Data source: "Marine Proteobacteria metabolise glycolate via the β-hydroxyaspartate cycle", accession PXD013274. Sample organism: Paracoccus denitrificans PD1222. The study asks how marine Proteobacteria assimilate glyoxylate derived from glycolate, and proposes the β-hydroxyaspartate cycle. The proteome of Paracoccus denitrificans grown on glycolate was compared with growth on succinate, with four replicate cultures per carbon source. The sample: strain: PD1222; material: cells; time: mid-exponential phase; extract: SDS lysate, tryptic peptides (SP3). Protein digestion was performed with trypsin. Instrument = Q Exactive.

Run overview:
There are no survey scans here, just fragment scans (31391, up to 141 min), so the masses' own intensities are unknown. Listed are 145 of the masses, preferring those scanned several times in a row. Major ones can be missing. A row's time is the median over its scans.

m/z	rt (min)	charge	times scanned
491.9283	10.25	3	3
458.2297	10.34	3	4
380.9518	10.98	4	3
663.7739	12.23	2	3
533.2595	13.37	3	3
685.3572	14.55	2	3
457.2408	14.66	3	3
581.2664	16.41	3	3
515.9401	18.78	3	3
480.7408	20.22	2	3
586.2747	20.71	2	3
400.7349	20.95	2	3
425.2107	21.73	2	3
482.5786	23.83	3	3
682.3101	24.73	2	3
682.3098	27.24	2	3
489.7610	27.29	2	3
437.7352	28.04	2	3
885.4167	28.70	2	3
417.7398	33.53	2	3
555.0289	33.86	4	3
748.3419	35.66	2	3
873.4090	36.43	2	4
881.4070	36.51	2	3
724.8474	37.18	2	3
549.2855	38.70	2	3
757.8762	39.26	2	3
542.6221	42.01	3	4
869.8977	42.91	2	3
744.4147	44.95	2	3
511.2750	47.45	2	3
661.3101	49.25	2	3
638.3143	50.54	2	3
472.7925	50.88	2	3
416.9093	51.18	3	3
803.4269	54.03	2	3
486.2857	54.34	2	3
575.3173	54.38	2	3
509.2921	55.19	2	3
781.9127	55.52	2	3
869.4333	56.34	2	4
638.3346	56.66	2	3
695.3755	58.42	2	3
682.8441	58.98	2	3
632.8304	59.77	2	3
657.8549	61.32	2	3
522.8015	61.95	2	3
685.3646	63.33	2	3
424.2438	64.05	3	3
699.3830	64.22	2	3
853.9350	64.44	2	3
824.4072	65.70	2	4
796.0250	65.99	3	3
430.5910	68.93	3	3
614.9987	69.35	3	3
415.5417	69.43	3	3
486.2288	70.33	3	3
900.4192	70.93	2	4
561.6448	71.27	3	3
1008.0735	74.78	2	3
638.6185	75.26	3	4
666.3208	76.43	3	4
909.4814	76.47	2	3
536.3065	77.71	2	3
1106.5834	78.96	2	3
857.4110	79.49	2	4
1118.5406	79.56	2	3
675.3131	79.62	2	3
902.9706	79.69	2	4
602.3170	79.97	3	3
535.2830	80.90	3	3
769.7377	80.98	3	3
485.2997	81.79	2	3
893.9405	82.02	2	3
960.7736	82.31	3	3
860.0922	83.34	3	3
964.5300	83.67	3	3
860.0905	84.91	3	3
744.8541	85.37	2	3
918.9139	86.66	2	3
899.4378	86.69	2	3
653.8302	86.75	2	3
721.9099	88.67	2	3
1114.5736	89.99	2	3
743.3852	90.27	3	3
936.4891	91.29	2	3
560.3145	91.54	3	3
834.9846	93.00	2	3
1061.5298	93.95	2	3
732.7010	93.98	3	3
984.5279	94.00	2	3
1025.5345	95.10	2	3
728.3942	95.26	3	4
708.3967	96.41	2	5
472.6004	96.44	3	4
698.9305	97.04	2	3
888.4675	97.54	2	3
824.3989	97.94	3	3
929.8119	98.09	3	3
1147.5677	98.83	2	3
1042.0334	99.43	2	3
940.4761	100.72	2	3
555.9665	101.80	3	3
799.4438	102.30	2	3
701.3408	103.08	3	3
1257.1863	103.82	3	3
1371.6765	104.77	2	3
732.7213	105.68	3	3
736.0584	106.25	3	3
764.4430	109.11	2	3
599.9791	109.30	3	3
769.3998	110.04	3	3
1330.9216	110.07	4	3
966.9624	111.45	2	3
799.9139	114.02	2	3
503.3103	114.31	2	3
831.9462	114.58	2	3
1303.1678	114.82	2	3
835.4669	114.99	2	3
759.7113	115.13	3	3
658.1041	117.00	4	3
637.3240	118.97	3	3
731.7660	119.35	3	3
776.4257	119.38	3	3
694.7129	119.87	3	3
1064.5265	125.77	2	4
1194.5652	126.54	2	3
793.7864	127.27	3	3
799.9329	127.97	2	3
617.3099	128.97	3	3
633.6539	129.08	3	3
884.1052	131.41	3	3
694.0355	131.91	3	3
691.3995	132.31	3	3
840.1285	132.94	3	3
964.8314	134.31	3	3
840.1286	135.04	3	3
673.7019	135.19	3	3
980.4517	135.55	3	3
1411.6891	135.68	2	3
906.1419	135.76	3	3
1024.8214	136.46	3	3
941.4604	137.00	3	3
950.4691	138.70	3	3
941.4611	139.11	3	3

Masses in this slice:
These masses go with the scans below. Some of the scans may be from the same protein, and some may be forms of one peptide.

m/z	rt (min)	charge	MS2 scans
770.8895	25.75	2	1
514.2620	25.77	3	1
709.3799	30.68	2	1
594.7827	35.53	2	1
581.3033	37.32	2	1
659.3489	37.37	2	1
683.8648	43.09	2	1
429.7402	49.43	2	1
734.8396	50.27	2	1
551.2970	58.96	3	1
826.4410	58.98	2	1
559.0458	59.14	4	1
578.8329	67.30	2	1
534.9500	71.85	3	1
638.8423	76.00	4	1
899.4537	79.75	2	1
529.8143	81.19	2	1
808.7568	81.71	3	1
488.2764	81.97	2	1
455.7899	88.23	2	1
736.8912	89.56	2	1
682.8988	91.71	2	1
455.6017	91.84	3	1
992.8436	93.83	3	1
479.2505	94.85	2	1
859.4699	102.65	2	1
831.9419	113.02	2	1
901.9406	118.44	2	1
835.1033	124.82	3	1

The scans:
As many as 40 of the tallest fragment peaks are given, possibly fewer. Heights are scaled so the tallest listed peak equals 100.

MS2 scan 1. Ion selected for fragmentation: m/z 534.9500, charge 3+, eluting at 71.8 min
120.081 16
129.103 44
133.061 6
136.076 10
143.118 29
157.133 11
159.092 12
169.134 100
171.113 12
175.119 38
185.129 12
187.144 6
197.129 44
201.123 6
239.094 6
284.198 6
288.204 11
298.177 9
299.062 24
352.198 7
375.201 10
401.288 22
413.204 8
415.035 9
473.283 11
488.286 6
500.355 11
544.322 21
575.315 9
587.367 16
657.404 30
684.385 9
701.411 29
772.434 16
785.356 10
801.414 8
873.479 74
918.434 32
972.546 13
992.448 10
Candidates: {"TIHGYGSSVNWLIR": 0.90}
Interpreted peaks: 136.076 [Y immonium]; 159.092 [W immonium]; 175.119 [y1]; 187.144 [a2]; 197.129 [b2-H2O]; 288.204 [y2]; 352.198 [b3]; 401.288 [y3]; 587.367 [y4]; 684.385 [y5-NH3]; 701.411 [y5]; 785.356 [b8-H2O]
Further peaks fit a co-eluting peptide: DHMHLNLMHLPPESLAER/4 at m/z 535.77, with 375.201 [y3]; 488.286 [y4]; 575.315 [y5]; 801.414 [y7]; 992.448 [b8]

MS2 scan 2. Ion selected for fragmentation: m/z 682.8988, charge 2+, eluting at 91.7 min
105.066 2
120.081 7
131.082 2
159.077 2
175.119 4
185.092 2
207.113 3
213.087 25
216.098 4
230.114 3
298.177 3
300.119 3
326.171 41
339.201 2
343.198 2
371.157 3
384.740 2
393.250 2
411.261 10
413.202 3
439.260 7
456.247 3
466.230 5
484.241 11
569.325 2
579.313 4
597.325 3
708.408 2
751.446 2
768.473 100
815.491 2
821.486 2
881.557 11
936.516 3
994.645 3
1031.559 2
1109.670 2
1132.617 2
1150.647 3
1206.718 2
Candidates: {"ASPDLIPAAVLAAR": 0.90}
Interpreted peaks: 131.082 [a2]; 159.077 [b2]; 175.119 [y1]; 185.092 [internal-SP]; 213.087 [internal-PD]; 300.119 [internal-SPD]; 326.171 [internal-PDL]; 339.201 [internal-PAAV]; 371.157 [b4]; 384.740 [y8^2]; 413.202 [internal-SPDL]; 456.247 [a5]; 466.230 [b5-H2O]; 484.241 [b5]; 579.313 [b6-H2O]; 597.325 [b6]; 751.446 [y8-NH3]; 768.473 [y8]; 881.557 [y9]; 994.645 [y10]; 1109.670 [y11]; 1206.718 [y12]
Further peaks fit a co-eluting peptide: SQTLDLTFALTR/2 at m/z 683.37, with 216.098 [b2]; 708.408 [y6]; 821.486 [y7]; 936.516 [y8]; 1150.647 [y10]

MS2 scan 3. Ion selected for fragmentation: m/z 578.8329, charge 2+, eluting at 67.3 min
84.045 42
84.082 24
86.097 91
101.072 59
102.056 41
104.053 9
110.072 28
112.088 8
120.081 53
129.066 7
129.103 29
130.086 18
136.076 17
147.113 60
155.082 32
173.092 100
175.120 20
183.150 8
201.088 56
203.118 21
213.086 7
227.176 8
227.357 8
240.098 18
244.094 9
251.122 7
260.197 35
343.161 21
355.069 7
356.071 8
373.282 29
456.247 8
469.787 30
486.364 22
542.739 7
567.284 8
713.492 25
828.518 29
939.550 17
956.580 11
Candidates: {"AEQDGGLILLK": 0.99}
Interpreted peaks: 84.045 [E-H2O immonium]; 84.082 [K-NH3 immonium]; 86.097 [L/I immonium]; 101.072 [Q immonium]; 102.056 [E immonium]; 129.103 [y1-H2O]; 130.086 [y1-NH3]; 147.113 [y1]; 173.092 [a2]; 201.088 [b2]; 227.176 [internal-LI]; 244.094 [internal-QD]; 260.197 [y2]; 343.161 [internal-DGGL]; 373.282 [y3]; 469.787 [y9-H2O^2]; 486.364 [y4]; 713.492 [y7]; 828.518 [y8]; 939.550 [y9-NH3]; 956.580 [y9]

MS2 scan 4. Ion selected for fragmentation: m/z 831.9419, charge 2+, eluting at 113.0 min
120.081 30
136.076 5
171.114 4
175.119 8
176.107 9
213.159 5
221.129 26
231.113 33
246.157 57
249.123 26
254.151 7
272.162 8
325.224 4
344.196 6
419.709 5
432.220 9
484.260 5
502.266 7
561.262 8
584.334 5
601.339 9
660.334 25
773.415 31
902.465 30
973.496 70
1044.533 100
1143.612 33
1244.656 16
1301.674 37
Candidates: {"FTLGTVAAEIVEADAR": 0.99}
Interpreted peaks: 120.081 [F immonium]; 171.114 [internal-LG]; 175.119 [y1]; 213.159 [internal-IV]; 221.129 [a2]; 231.113 [b2-H2O]; 246.157 [y2]; 249.123 [b2]; 254.151 [internal-TLG-H2O]; 272.162 [internal-TLG]; 344.196 [b3-H2O]; 432.220 [y4]; 502.266 [b5-H2O]; 561.262 [y5]; 601.339 [b6-H2O]; 660.334 [y6]; 773.415 [y7]; 902.465 [y8]; 973.496 [y9]; 1044.533 [y10]; 1143.612 [y11]; 1244.656 [y12]; 1301.674 [y13]

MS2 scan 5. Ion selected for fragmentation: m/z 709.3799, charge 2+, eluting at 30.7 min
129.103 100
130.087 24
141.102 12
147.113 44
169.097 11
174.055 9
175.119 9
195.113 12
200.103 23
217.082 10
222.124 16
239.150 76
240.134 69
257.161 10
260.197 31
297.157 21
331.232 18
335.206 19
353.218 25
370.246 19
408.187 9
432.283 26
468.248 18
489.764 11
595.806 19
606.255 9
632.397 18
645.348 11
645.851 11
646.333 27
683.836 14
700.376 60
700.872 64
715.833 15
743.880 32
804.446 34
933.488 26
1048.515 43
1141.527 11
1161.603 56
Candidates: {"QKLDEGDTVTALK": 0.99}
Interpreted peaks: 129.103 [y1-H2O]; 130.087 [y1-NH3]; 147.113 [y1]; 217.082 [internal-DT]; 239.150 [b2-H2O]; 240.134 [b2-NH3]; 257.161 [b2]; 260.197 [y2]; 331.232 [y3]; 353.218 [b3-NH3]; 370.246 [b3]; 432.283 [y4]; 468.248 [b4-NH3]; 632.397 [y6]; 645.348 [y12^2]; 645.851 [y12^2 M+1]; 700.376 [precursor-H2O^2]; 700.872 [precursor-NH3^2]; 804.446 [y8]; 933.488 [y9]; 1048.515 [y10]; 1141.527 [b11-NH3]; 1161.603 [y11]

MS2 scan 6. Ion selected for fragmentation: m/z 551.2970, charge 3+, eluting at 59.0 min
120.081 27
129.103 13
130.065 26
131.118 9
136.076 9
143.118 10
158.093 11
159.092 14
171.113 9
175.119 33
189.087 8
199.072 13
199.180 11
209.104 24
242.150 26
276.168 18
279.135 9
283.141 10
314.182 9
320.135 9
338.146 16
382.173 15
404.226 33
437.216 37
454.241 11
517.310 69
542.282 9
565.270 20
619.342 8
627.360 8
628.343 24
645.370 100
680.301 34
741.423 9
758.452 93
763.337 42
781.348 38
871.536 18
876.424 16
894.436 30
Candidates: {"HAEVQDTLLQLQTR": 0.99}
Interpreted peaks: 158.093 [y1-NH3]; 175.119 [y1]; 209.104 [b2]; 242.150 [internal-LQ]; 276.168 [y2]; 283.141 [b5^2]; 314.182 [y5-H2O^2]; 320.135 [b3-H2O]; 338.146 [b3]; 382.173 [b7-H2O^2]; 404.226 [y3]; 437.216 [b4]; 517.310 [y4]; 565.270 [b5]; 627.360 [y5-H2O]; 628.343 [y5-NH3]; 645.370 [y5]; 680.301 [b6]; 741.423 [y6-NH3]; 758.452 [y6]; 763.337 [b7-H2O]; 781.348 [b7]; 871.536 [y7]; 876.424 [b8-H2O]; 894.436 [b8]

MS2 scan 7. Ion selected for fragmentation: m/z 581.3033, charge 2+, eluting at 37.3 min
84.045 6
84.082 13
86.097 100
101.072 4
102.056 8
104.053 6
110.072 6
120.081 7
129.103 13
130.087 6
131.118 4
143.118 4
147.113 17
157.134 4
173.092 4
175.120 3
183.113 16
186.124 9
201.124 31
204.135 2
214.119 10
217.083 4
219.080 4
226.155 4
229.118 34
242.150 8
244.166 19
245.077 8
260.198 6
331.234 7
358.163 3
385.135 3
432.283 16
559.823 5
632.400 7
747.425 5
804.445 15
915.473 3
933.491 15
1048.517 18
Relative to scan 5, the neutral mass is about 256.15 Da lighter. Recurring here: scan 5's y1, y2, y3, y4, y6, y8, y9 and y10.
Candidates: {"LDEGDTVTALK": 0.99}
Interpreted peaks: 84.045 [E-H2O immonium]; 84.082 [K-NH3 immonium]; 86.097 [L/I immonium]; 102.056 [E immonium]; 129.103 [y1-H2O]; 130.087 [y1-NH3]; 147.113 [y1]; 173.092 [internal-TA]; 201.124 [a2]; 217.083 [internal-DT]; 229.118 [b2]; 245.077 [internal-DE]; 260.198 [y2]; 331.234 [y3]; 358.163 [b3]; 432.283 [y4]; 632.400 [y6]; 747.425 [y7]; 804.445 [y8]; 915.473 [y9-H2O]; 933.491 [y9]; 1048.517 [y10]

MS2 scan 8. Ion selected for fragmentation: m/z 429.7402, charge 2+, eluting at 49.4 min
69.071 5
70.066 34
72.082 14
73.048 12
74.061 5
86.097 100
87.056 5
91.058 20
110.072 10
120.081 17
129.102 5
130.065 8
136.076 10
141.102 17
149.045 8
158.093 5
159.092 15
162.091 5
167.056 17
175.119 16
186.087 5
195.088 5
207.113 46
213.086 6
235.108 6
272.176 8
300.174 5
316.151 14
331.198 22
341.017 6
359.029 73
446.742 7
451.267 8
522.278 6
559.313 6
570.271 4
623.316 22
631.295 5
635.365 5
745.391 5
Candidates: {"IWLDPSK": 0.90}
Interpreted peaks: 70.066 [P immonium]; 86.097 [L/I immonium]; 129.102 [y1-H2O]; 159.092 [W immonium]; 272.176 [a2]; 300.174 [b2]; 331.198 [y3]; 559.313 [y5]; 745.391 [y6]

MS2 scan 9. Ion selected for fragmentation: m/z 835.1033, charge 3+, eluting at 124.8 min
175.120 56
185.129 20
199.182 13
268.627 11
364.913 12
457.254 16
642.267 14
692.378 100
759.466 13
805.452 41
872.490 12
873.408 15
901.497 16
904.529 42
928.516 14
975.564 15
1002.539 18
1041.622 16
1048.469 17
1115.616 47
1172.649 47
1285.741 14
Candidates: {"GSMSLIANPDGGSLDLAVLPTFATR": 0.60}
Interpreted peaks: 175.120 [y1]; 185.129 [internal-IA]; 692.378 [y6]; 805.452 [y7]; 904.529 [y8]; 975.564 [y9]

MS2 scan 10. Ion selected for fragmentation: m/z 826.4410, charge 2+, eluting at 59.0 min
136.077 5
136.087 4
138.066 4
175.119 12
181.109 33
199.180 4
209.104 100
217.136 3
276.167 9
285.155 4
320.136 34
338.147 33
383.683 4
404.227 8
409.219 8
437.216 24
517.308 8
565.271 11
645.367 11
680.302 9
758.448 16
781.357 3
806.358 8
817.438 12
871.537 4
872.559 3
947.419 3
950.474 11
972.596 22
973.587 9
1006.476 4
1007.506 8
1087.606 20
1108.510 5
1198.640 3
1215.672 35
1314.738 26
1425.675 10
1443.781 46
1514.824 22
The same neutral mass as scan 6, at another charge and at about the same time. The peaks in common include scan 6's b7, y1, y2, y3, y4, y5, y6 and y7.
Candidates: {"HAEVQDTLLQLQTR": 0.99}
Interpreted peaks: 175.119 [y1]; 181.109 [a2]; 209.104 [b2]; 276.167 [y2]; 320.136 [b3-H2O]; 338.147 [b3]; 404.227 [y3]; 409.219 [a4]; 437.216 [b4]; 517.308 [y4]; 565.271 [b5]; 645.367 [y5]; 680.302 [b6]; 758.448 [y6]; 781.357 [b7]; 817.438 [precursor-H2O^2]; 871.537 [y7]; 972.596 [y8]; 1007.506 [b9]; 1087.606 [y9]; 1198.640 [y10-NH3]; 1215.672 [y10]; 1314.738 [y11]; 1443.781 [y12]; 1514.824 [y13]

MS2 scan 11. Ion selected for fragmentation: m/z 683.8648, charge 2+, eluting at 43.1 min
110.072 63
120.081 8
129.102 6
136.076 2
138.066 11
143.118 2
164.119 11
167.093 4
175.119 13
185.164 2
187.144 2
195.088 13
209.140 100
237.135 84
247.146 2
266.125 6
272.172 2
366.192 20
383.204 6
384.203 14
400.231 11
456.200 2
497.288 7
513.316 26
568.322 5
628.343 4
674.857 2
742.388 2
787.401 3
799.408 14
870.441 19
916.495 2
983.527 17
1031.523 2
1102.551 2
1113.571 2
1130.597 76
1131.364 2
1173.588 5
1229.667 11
Candidates: {"HVFLAGNDLPQR": 0.99}
Interpreted peaks: 110.072 [H immonium]; 120.081 [F immonium]; 175.119 [y1]; 209.140 [a2]; 237.135 [b2]; 247.146 [internal-VF]; 366.192 [b3-H2O]; 383.204 [y3-NH3]; 384.203 [b3]; 400.231 [y3]; 497.288 [b4]; 513.316 [y4]; 568.322 [b5]; 628.343 [y5]; 674.857 [precursor-H2O^2]; 742.388 [y6]; 799.408 [y7]; 870.441 [y8]; 983.527 [y9]; 1113.571 [y10-NH3]; 1130.597 [y10]; 1229.667 [y11]

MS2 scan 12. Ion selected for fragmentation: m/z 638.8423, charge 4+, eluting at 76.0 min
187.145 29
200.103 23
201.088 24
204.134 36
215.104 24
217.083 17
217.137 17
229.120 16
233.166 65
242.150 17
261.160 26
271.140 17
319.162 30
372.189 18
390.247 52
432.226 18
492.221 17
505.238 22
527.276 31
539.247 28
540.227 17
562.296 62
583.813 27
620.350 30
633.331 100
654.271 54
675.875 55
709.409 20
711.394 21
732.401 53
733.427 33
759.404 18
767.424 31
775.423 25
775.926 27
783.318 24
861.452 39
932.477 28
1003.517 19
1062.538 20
Candidates: {"FLDKPHVTDLLAAQAAEVAGDSRK": 0.99}
Interpreted peaks: 200.103 [internal-AQ]; 201.088 [internal-AE]; 217.083 [internal-TD]; 229.120 [internal-LD]; 233.166 [a2]; 261.160 [b2]; 271.140 [internal-AAQ]; 390.247 [y3]; 527.276 [b9^2]; 562.296 [y5]; 583.813 [b10^2]; 633.331 [y6]; 675.875 [b12^2]; 711.394 [b13^2]; 732.401 [y7]; 775.423 [b14^2]; 775.926 [b14^2 M+1]; 861.452 [y8]; 932.477 [y9]; 1003.517 [y10]
Further peaks fit a co-eluting peptide: IGLNFVDAGDEEDGYDGK/3 at m/z 638.62, with 204.134 [y2]; 319.162 [y3]; 539.247 [y5]; 654.271 [y6]; 759.404 [b7]; 783.318 [y7]

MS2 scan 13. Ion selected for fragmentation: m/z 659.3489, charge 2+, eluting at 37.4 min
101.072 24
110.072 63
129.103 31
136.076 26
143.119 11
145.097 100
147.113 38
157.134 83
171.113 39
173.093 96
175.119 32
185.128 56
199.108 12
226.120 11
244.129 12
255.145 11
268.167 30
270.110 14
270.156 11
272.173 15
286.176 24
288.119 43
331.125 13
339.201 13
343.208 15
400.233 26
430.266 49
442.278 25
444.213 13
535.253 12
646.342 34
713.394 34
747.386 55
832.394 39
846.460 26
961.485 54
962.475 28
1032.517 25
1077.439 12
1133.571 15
Candidates: {"ALTADVTSEPSVK": 0.99}
Interpreted peaks: 129.103 [y1-H2O]; 147.113 [y1]; 157.134 [a2]; 185.128 [b2]; 268.167 [b3-H2O]; 270.110 [internal-TAD-H2O]; 286.176 [b3]; 288.119 [internal-TAD]; 339.201 [b4-H2O]; 430.266 [y4]; 646.342 [y6]; 747.386 [y7]; 846.460 [y8]; 961.485 [y9]; 1032.517 [y10]; 1133.571 [y11]

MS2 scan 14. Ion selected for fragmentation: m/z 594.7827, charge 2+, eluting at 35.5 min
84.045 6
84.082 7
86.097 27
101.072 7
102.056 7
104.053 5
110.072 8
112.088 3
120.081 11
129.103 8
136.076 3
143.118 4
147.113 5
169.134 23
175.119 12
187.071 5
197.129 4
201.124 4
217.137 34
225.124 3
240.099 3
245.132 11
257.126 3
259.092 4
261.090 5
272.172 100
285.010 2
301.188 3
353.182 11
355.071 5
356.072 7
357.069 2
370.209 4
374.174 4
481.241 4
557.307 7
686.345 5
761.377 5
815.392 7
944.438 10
Candidates: {"IMEEEGLDPR": 0.99}
Interpreted peaks: 84.045 [E-H2O immonium]; 86.097 [L/I immonium]; 102.056 [E immonium]; 104.053 [M immonium]; 112.088 [R-NH3 immonium]; 175.119 [y1]; 187.071 [internal-EG]; 217.137 [a2]; 245.132 [b2]; 259.092 [internal-EE]; 261.090 [internal-ME]; 272.172 [y2]; 374.174 [b3]; 557.307 [y5]; 686.345 [y6]; 815.392 [y7]; 944.438 [y8]

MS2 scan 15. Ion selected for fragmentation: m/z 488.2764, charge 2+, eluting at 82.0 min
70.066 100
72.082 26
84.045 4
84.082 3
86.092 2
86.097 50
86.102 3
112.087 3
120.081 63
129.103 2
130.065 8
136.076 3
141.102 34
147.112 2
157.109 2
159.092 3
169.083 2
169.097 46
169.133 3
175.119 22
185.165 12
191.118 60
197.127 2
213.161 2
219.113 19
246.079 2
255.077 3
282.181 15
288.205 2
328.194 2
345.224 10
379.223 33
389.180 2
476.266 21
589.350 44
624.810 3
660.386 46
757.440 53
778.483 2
Candidates: {"AFPALMGIR": 0.99}
Interpreted peaks: 70.066 [P immonium]; 86.097 [L/I immonium]; 112.087 [R-NH3 immonium]; 120.081 [F immonium]; 141.102 [internal-PA-CO]; 157.109 [y1-H2O]; 169.097 [internal-PA]; 175.119 [y1]; 191.118 [a2]; 219.113 [b2]; 282.181 [internal-PAL]; 288.205 [y2]; 345.224 [y3]; 379.223 [y7^2]; 476.266 [y4]; 589.350 [y5]; 660.386 [y6]; 757.440 [y7]

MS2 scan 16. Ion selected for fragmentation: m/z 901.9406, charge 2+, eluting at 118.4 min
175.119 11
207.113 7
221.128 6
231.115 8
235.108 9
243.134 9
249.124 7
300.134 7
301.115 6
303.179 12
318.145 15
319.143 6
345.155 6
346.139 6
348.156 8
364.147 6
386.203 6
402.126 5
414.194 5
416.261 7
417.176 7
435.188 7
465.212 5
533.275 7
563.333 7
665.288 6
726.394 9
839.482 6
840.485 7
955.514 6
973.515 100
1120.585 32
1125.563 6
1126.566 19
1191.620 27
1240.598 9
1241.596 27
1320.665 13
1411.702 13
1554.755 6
Candidates: {"FTSFEAFPMSVAELAR": 0.90}
Interpreted peaks: 175.119 [y1]; 207.113 [internal-SF-CO]; 221.128 [a2]; 231.115 [b2-H2O]; 235.108 [internal-SF]; 243.134 [internal-EL]; 249.124 [b2]; 318.145 [b3-H2O]; 348.156 [internal-FEA]; 435.188 [internal-SFEA]; 465.212 [b4-H2O]; 665.288 [b6-H2O]; 973.515 [y9]; 1120.585 [y10]; 1191.620 [y11]; 1320.665 [y12]; 1554.755 [y14]

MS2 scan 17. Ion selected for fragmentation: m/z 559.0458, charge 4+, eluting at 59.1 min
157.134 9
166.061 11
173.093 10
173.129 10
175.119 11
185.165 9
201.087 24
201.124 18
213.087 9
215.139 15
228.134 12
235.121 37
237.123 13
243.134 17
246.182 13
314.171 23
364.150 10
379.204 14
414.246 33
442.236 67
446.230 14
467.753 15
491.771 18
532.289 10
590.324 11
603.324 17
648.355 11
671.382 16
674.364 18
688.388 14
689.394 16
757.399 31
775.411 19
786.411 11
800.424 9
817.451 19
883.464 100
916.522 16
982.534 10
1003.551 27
Candidates: {"PHPSIAATYAEIVPDEKPAAR": 0.99}
Interpreted peaks: 173.093 [internal-AT]; 173.129 [internal-SI-CO]; 175.119 [y1]; 201.087 [internal-AE]; 201.124 [internal-SI]; 213.087 [internal-PD]; 215.139 [internal-EI-CO]; 235.121 [b2]; 243.134 [internal-EI]; 314.171 [internal-AEI]; 364.150 [internal-YAE]; 379.204 [b8-H2O^2]; 414.246 [y4]; 442.236 [y8^2]; 491.771 [y9^2]; 532.289 [b5]; 603.324 [b6]; 648.355 [y12^2]; 671.382 [y6]; 674.364 [b7]; 757.399 [b8-H2O]; 775.411 [b8]; 786.411 [y7]; 883.464 [y8]; 982.534 [y9]

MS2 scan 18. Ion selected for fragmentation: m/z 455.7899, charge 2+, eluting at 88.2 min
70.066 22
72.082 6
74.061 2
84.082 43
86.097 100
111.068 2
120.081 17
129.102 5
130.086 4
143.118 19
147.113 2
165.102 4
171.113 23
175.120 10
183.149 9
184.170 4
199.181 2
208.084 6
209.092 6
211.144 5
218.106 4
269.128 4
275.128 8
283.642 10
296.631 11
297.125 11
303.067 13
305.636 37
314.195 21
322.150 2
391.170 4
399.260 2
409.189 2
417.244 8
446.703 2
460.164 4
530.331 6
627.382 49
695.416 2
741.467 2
Candidates: {"GLLPLLER": 0.98}
Interpreted peaks: 70.066 [P immonium]; 86.097 [L/I immonium]; 143.118 [a2]; 171.113 [b2]; 175.120 [y1]; 183.149 [internal-LP-CO]; 211.144 [internal-LP]; 314.195 [y5^2]; 417.244 [y3]; 530.331 [y4]; 627.382 [y5]

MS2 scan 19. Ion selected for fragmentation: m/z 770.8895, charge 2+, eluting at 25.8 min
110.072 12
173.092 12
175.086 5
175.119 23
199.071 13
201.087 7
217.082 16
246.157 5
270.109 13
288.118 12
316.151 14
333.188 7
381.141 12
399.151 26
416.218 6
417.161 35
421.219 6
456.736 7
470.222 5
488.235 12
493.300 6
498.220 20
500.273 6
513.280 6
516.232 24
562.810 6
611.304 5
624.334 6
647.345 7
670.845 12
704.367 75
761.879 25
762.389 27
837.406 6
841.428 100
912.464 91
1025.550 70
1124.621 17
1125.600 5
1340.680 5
Candidates: {"EASEVLAHGNSISAR": 0.99}
Interpreted peaks: 110.072 [H immonium]; 173.092 [a2]; 175.119 [y1]; 199.071 [internal-SE-H2O]; 201.087 [b2]; 217.082 [internal-SE]; 246.157 [y2]; 270.109 [b3-H2O]; 288.118 [b3]; 316.151 [internal-SEV]; 333.188 [y3]; 399.151 [b4-H2O]; 417.161 [b4]; 421.219 [y8^2]; 456.736 [y9^2]; 488.235 [a5]; 498.220 [b5-H2O]; 513.280 [y10^2]; 516.232 [b5]; 562.810 [y11^2]; 611.304 [b6-H2O]; 647.345 [y6]; 670.845 [y13^2]; 704.367 [y7]; 761.879 [precursor-H2O^2]; 762.389 [precursor-NH3^2]; 837.406 [b8]; 841.428 [y8]; 912.464 [y9]; 1025.550 [y10]; 1124.621 [y11]; 1340.680 [y13]

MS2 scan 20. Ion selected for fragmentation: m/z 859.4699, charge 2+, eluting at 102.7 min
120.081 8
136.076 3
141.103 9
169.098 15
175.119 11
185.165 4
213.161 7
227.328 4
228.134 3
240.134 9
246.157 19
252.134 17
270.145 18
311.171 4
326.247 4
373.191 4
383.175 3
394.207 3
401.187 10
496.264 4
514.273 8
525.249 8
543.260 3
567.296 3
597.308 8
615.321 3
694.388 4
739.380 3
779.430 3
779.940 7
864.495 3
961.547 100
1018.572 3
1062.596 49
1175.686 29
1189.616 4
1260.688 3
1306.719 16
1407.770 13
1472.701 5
Candidates: {"AAPATMLTPGILAAYTR": 0.98}
Interpreted peaks: 136.076 [Y immonium]; 141.103 [internal-AP-CO]; 169.098 [internal-AP]; 175.119 [y1]; 240.134 [b3]; 252.134 [internal-PAT-H2O]; 270.145 [internal-PAT]; 311.171 [b4]; 394.207 [b5-H2O]; 401.187 [internal-PATM]; 514.273 [internal-PATML]; 525.249 [b6-H2O]; 543.260 [b6]; 615.321 [internal-PATMLT]; 694.388 [y6]; 739.380 [b8-H2O]; 779.430 [y15-H2O^2]; 864.495 [y8]; 961.547 [y9]; 1062.596 [y10]; 1175.686 [y11]; 1306.719 [y12]; 1407.770 [y13]

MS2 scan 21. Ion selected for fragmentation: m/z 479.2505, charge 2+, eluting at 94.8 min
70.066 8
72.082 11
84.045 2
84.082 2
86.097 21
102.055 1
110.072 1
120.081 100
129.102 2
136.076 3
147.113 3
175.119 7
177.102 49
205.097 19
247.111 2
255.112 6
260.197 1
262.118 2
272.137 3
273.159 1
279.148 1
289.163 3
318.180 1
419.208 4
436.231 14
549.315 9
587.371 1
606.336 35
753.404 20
Candidates: {"GFFGLFNR": 0.99}
Interpreted peaks: 86.097 [L/I immonium]; 120.081 [F immonium]; 175.119 [y1]; 177.102 [a2]; 205.097 [b2]; 262.118 [internal-FN]; 272.137 [y2-NH3]; 289.163 [y2]; 318.180 [internal-FGL]; 419.208 [y3-NH3]; 436.231 [y3]; 549.315 [y4]; 606.336 [y5]; 753.404 [y6]

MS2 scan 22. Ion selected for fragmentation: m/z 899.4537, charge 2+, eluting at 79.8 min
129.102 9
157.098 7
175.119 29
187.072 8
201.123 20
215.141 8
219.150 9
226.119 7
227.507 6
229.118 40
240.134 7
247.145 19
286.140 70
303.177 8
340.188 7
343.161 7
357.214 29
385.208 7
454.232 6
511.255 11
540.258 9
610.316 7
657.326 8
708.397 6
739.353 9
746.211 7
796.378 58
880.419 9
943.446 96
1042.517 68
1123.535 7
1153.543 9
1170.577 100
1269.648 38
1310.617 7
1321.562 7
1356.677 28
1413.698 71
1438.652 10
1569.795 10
Candidates: {"VEGVGSVQVFGAQYAMR": 0.99}
Interpreted peaks: 129.102 [internal-GV-CO]; 157.098 [internal-GV]; 175.119 [y1]; 187.072 [internal-EG]; 201.123 [a2]; 219.150 [internal-VF-CO]; 229.118 [b2]; 247.145 [internal-VF]; 286.140 [b3]; 343.161 [internal-EGVG]; 357.214 [a4]; 385.208 [b4]; 511.255 [b6-H2O]; 540.258 [y4]; 610.316 [b7-H2O]; 739.353 [y6]; 796.378 [y7]; 943.446 [y8]; 1042.517 [y9]; 1153.543 [y10-NH3]; 1170.577 [y10]; 1269.648 [y11]; 1356.677 [y12]; 1413.698 [y13]; 1569.795 [y15]

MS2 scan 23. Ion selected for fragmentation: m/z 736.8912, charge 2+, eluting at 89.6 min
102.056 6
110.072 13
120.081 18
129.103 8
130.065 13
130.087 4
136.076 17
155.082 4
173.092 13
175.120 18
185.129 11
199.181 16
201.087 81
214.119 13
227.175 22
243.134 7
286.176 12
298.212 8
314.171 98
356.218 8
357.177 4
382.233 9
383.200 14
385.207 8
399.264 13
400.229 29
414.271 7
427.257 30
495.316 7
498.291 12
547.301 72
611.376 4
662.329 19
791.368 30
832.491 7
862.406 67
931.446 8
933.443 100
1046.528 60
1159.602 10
Candidates: {"AELLLAAEDFPGAR": 0.99}
Interpreted peaks: 102.056 [E immonium]; 120.081 [F immonium]; 155.082 [internal-PG]; 173.092 [a2]; 175.120 [y1]; 185.129 [internal-LA]; 199.181 [internal-LL-CO]; 201.087 [b2]; 227.175 [internal-LL]; 243.134 [internal-EL]; 286.176 [a3]; 298.212 [internal-LLA]; 314.171 [b3]; 356.218 [internal-ELL]; 383.200 [y4-NH3]; 385.207 [internal-LAAE]; 399.264 [a4]; 400.229 [y4]; 427.257 [b4]; 547.301 [y5]; 611.376 [b6]; 662.329 [y6]; 791.368 [y7]; 862.406 [y8]; 933.443 [y9]; 1046.528 [y10]; 1159.602 [y11]

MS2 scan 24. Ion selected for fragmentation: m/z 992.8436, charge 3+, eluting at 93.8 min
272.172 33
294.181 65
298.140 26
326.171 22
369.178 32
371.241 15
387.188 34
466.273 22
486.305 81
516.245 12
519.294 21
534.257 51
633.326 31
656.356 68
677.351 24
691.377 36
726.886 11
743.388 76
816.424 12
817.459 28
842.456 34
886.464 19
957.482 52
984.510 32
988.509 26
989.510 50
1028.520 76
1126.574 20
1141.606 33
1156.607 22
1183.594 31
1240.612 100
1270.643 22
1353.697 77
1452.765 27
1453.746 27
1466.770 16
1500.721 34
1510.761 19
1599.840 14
Candidates: {"ATPPVPQPEAPAPEAGPVEIADVSPGMVPR": 0.99}
Interpreted peaks: 272.172 [y2]; 294.181 [internal-PPV]; 298.140 [internal-PEA]; 326.171 [internal-PVE]; 369.178 [internal-EAPA]; 371.241 [y3]; 519.294 [internal-PPVPQ]; 656.356 [y6]; 691.377 [b7]; 743.388 [y7]; 842.456 [y8]; 957.482 [y9]; 988.509 [b10]; 1028.520 [y10]; 1141.606 [y11]; 1156.607 [b12]; 1270.643 [y12]; 1453.746 [b15]; 1466.770 [y14]; 1510.761 [b16]
Further peaks fit a co-eluting peptide: DVTAFVLGGHGDTMVPLTR/2 at m/z 993.51, with 387.188 [b4]; 486.305 [y4]; 534.257 [b5]; 633.326 [b6]; 817.459 [y7]; 989.510 [y9]; 1126.574 [y10]; 1183.594 [y11]; 1240.612 [y12]; 1353.697 [y13]; 1452.765 [y14]; 1500.721 [b15]; 1599.840 [y15]

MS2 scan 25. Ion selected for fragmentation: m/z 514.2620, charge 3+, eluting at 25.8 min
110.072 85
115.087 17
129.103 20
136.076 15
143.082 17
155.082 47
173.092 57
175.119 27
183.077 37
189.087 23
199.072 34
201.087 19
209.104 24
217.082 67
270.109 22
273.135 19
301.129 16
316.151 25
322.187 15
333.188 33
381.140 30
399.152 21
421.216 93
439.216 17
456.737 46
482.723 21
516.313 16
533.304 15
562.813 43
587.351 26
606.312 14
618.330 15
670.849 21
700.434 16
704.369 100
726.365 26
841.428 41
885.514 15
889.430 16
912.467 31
Same neutral mass as scan 19, at another charge and at about the same time. The peaks in common include that scan's y3, y7, y8, y8^2, y9, y9^2, y11^2 and y13^2.
Candidates: {"EASEVLAHGNSISAR": 0.99}
Interpreted peaks: 110.072 [H immonium]; 173.092 [a2]; 175.119 [y1]; 183.077 [b2-H2O]; 189.087 [internal-SE-CO]; 199.072 [internal-SE-H2O]; 201.087 [b2]; 209.104 [internal-AH]; 217.082 [internal-SE]; 270.109 [b3-H2O]; 316.151 [internal-SEV]; 322.187 [internal-LAH]; 333.188 [y3]; 399.152 [b4-H2O]; 421.216 [y8^2]; 456.737 [y9^2]; 533.304 [y5]; 562.813 [y11^2]; 618.330 [y12-H2O^2]; 670.849 [y13^2]; 704.369 [y7]; 841.428 [y8]; 912.467 [y9]
Further peaks fit a co-eluting peptide: AAGGALAGAAVAK/2 at m/z 514.30, with 143.082 [b2]; 516.313 [y6]; 587.351 [y7]; 700.434 [y8]; 885.514 [y11]

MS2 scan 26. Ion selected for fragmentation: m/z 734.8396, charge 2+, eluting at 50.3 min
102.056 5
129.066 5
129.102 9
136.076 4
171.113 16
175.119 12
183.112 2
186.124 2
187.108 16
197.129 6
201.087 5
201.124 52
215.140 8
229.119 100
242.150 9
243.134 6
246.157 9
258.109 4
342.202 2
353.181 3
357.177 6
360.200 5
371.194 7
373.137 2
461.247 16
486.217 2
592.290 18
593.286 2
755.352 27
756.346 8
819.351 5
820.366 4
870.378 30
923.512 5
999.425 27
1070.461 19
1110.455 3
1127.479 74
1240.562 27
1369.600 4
Candidates: {"VEIGAEDYMTNAR": 0.99}
Interpreted peaks: 102.056 [E immonium]; 129.066 [internal-GA]; 136.076 [Y immonium]; 171.113 [internal-IG]; 175.119 [y1]; 201.087 [internal-AE]; 201.124 [a2]; 215.140 [internal-EI-CO]; 229.119 [b2]; 242.150 [internal-IGA]; 243.134 [internal-EI]; 246.157 [y2]; 258.109 [internal-GAE]; 342.202 [b3]; 360.200 [y3]; 371.194 [internal-EIGA]; 373.137 [internal-GAED]; 461.247 [y4]; 592.290 [y5]; 755.352 [y6]; 870.378 [y7]; 999.425 [y8]; 1070.461 [y9]; 1110.455 [y10-NH3]; 1127.479 [y10]; 1240.562 [y11]; 1369.600 [y12]

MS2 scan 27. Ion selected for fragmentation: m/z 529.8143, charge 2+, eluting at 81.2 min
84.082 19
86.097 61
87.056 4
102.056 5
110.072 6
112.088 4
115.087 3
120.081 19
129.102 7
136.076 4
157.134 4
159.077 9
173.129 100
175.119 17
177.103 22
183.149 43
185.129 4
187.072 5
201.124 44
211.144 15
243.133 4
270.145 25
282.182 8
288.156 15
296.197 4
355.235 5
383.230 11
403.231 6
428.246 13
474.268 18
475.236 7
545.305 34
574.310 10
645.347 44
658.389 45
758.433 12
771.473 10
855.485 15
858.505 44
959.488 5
Candidates: {"SLSILAAVER": 0.99}
Interpreted peaks: 86.097 [L/I immonium]; 102.056 [E immonium]; 112.088 [R-NH3 immonium]; 157.134 [internal-LA-CO]; 173.129 [a2]; 175.119 [y1]; 185.129 [internal-LA]; 201.124 [b2]; 270.145 [b3-H2O]; 288.156 [b3]; 355.235 [internal-LAAV]; 383.230 [b4-H2O]; 403.231 [y3]; 474.268 [y4]; 545.305 [y5]; 658.389 [y6]; 771.473 [y7]; 858.505 [y8]
Further peaks fit a co-eluting peptide: GFPIAVWNR/2 at m/z 530.29, with 574.310 [y4]; 645.347 [y5]; 758.433 [y6]; 855.485 [y7]

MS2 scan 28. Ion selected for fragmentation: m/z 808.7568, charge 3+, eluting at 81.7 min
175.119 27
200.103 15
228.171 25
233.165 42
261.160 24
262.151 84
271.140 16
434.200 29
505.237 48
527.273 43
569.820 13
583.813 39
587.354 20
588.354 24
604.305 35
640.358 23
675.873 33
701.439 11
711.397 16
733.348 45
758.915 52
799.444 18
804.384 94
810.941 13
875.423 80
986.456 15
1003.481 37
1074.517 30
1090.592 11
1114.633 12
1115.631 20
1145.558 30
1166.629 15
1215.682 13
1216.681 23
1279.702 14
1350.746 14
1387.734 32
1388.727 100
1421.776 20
Compared with scan 12, the neutral mass is about 128.09 Da lighter. The peaks in common include scan 12's b2, b9^2, b10^2, b12^2 and b13^2. Moved by the same mass: scan 12's y3 to 262.151 (y2 here), y5 to 434.200 (y4 here), y6 to 505.237 (y5 here), y7 to 604.305 (y6 here), y8 to 733.348 (y7 here).
Candidates: {"FLDKPHVTDLLAAQAAEVAGDSR": 0.99}
Interpreted peaks: 175.119 [y1]; 200.103 [internal-AQ]; 233.165 [a2]; 261.160 [b2]; 262.151 [y2]; 271.140 [internal-AAQ]; 434.200 [y4]; 505.237 [y5]; 527.273 [b9^2]; 583.813 [b10^2]; 604.305 [y6]; 640.358 [b11^2]; 675.873 [b12^2]; 711.397 [b13^2]; 733.348 [y7]; 804.384 [y8]; 810.941 [b15^2]; 875.423 [y9]; 986.456 [y10-NH3]; 1003.481 [y10]; 1074.517 [y11]; 1145.558 [y12]; 1166.629 [b10]; 1279.702 [b11]; 1350.746 [b12]; 1421.776 [b13]

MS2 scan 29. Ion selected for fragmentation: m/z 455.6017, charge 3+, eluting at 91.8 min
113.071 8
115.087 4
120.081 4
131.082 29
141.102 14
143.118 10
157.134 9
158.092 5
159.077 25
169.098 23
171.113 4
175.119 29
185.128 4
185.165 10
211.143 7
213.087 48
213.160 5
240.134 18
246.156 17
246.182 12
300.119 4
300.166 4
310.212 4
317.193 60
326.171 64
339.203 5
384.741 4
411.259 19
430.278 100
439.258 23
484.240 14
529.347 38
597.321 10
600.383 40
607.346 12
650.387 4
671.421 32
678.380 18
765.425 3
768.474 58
Same neutral mass as scan 2, in a different charge state and at about the same time. Recurring here: scan 2's b2, b5, b6, y1, y8 and y8^2.
Candidates: {"ASPDLIPAAVLAAR": 0.99}
Interpreted peaks: 131.082 [a2]; 141.102 [internal-PA-CO]; 143.118 [internal-AV-CO]; 157.134 [internal-LA-CO]; 158.092 [y1-NH3]; 159.077 [b2]; 169.098 [internal-PA]; 171.113 [internal-AV]; 175.119 [y1]; 185.128 [internal-LA]; 185.165 [internal-VL-CO]; 211.143 [internal-IP]; 213.087 [internal-PD]; 213.160 [internal-VL]; 240.134 [internal-PAA]; 246.156 [y2]; 300.119 [internal-SPD]; 300.166 [y3-NH3]; 317.193 [y3]; 326.171 [internal-PDL]; 339.203 [internal-PAAV]; 384.741 [y8^2]; 430.278 [y4]; 439.258 [internal-PDLI]; 484.240 [b5]; 529.347 [y5]; 597.321 [b6]; 600.383 [y6]; 607.346 [internal-PDLIPA]; 671.421 [y7]; 768.474 [y8]

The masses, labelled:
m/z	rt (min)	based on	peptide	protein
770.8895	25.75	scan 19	EASEVLAHGNSISAR	HemY domain protein (A1B3J3)
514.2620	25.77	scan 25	EASEVLAHGNSISAR	HemY domain protein (A1B3J3)
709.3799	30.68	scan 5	QKLDEGDTVTALK	HemY domain protein (A1B3J3)
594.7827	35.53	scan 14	IMEEEGLDPR	Efflux pump membrane transporter (A1B2Y4)
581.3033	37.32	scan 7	LDEGDTVTALK	HemY domain protein (A1B3J3)
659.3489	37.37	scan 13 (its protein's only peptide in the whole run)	ALTADVTSEPSVK	Short-chain dehydrogenase/reductase SDR (A1BCA4) (rests on one peptide)
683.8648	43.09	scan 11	HVFLAGNDLPQR	MnmC-like methyltransferase domain-containing protein (A1B4I3)
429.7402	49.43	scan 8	IWLDPSK	Efflux pump membrane transporter (A1B2Y4)
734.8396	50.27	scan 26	VEIGAEDYMTNAR	Efflux pump membrane transporter (A1B2Y4)
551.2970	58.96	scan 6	HAEVQDTLLQLQTR	HemY domain protein (A1B3J3)
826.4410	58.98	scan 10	HAEVQDTLLQLQTR	HemY domain protein (A1B3J3)
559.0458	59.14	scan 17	PHPSIAATYAEIVPDEKPAAR	HemY domain protein (A1B3J3)
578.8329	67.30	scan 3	AEQDGGLILLK	Efflux pump membrane transporter (A1B2Y4)
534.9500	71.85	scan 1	TIHGYGSSVNWLIR	Efflux pump membrane transporter (A1B2Y4)
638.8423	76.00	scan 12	FLDKPHVTDLLAAQAAEVAGDSRK	HemY domain protein (A1B3J3)
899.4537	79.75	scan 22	VEGVGSVQVFGAQYAMR	Efflux pump membrane transporter (A1B2Y4)
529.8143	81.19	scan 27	SLSILAAVER	HemY domain protein (A1B3J3)
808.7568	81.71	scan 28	FLDKPHVTDLLAAQAAEVAGDSR	HemY domain protein (A1B3J3)
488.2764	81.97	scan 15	AFPALMGIR	Efflux pump membrane transporter (A1B2Y4)
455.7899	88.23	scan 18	GLLPLLER	2,5-dioxopentanoate dehydrogenase (A1BB32)
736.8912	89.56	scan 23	AELLLAAEDFPGAR	HemY domain protein (A1B3J3)
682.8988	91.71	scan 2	ASPDLIPAAVLAAR	HemY domain protein (A1B3J3)
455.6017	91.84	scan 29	ASPDLIPAAVLAAR	HemY domain protein (A1B3J3)
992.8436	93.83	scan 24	ATPPVPQPEAPAPEAGPVEIADVSPGMVPR	HemY domain protein (A1B3J3)
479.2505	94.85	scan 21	GFFGLFNR	Efflux pump membrane transporter (A1B2Y4)
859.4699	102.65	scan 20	AAPATMLTPGILAAYTR	2,5-dioxopentanoate dehydrogenase (A1BB32)
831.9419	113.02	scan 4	FTLGTVAAEIVEADAR	MnmC-like methyltransferase domain-containing protein (A1B4I3)
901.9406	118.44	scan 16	FTSFEAFPMSVAELAR	MnmC-like methyltransferase domain-containing protein (A1B4I3)
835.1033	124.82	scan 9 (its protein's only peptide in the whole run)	GSMSLIANPDGGSLDLAVLPTFATR (uncertain)	Transcriptional regulator, LysR family (A1BAD3), if the peptide is right (rests on one peptide)

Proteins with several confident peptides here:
- Scans 1, 3, 8, 14, 15, 21, 22 and 26: 8 peptides of Efflux pump membrane transporter (Pden_1781, A1B2Y4). These scans cover residues 169-192, 253-263, 268-280, 419-428, 507-514, 519-532 and 647-655 of its 691 residues.
- Scans 2, 5, 6, 7, 10, 12, 17, 19, 23, 24, 25, 27, 28 and 29: 11 peptides of HemY domain protein (Pden_1995, A1B3J3). These scans cover residues 140-163, 188-200, 212-225, 261-275, 284-297, 320-340, 362-375, 390-399 and 498-527 of its 596 residues.
- Scans 4, 11 and 16: 3 peptides of MnmC-like methyltransferase domain-containing protein (Pden_2336, A1B4I3). These scans cover residues 40-51, 82-97 and 121-136 of its 218 residues.
- Scans 18 and 20: 2 peptides of 2,5-dioxopentanoate dehydrogenase (Pden_4665, A1BB32). These scans cover residues 332-348 and 437-444 of its 524 residues.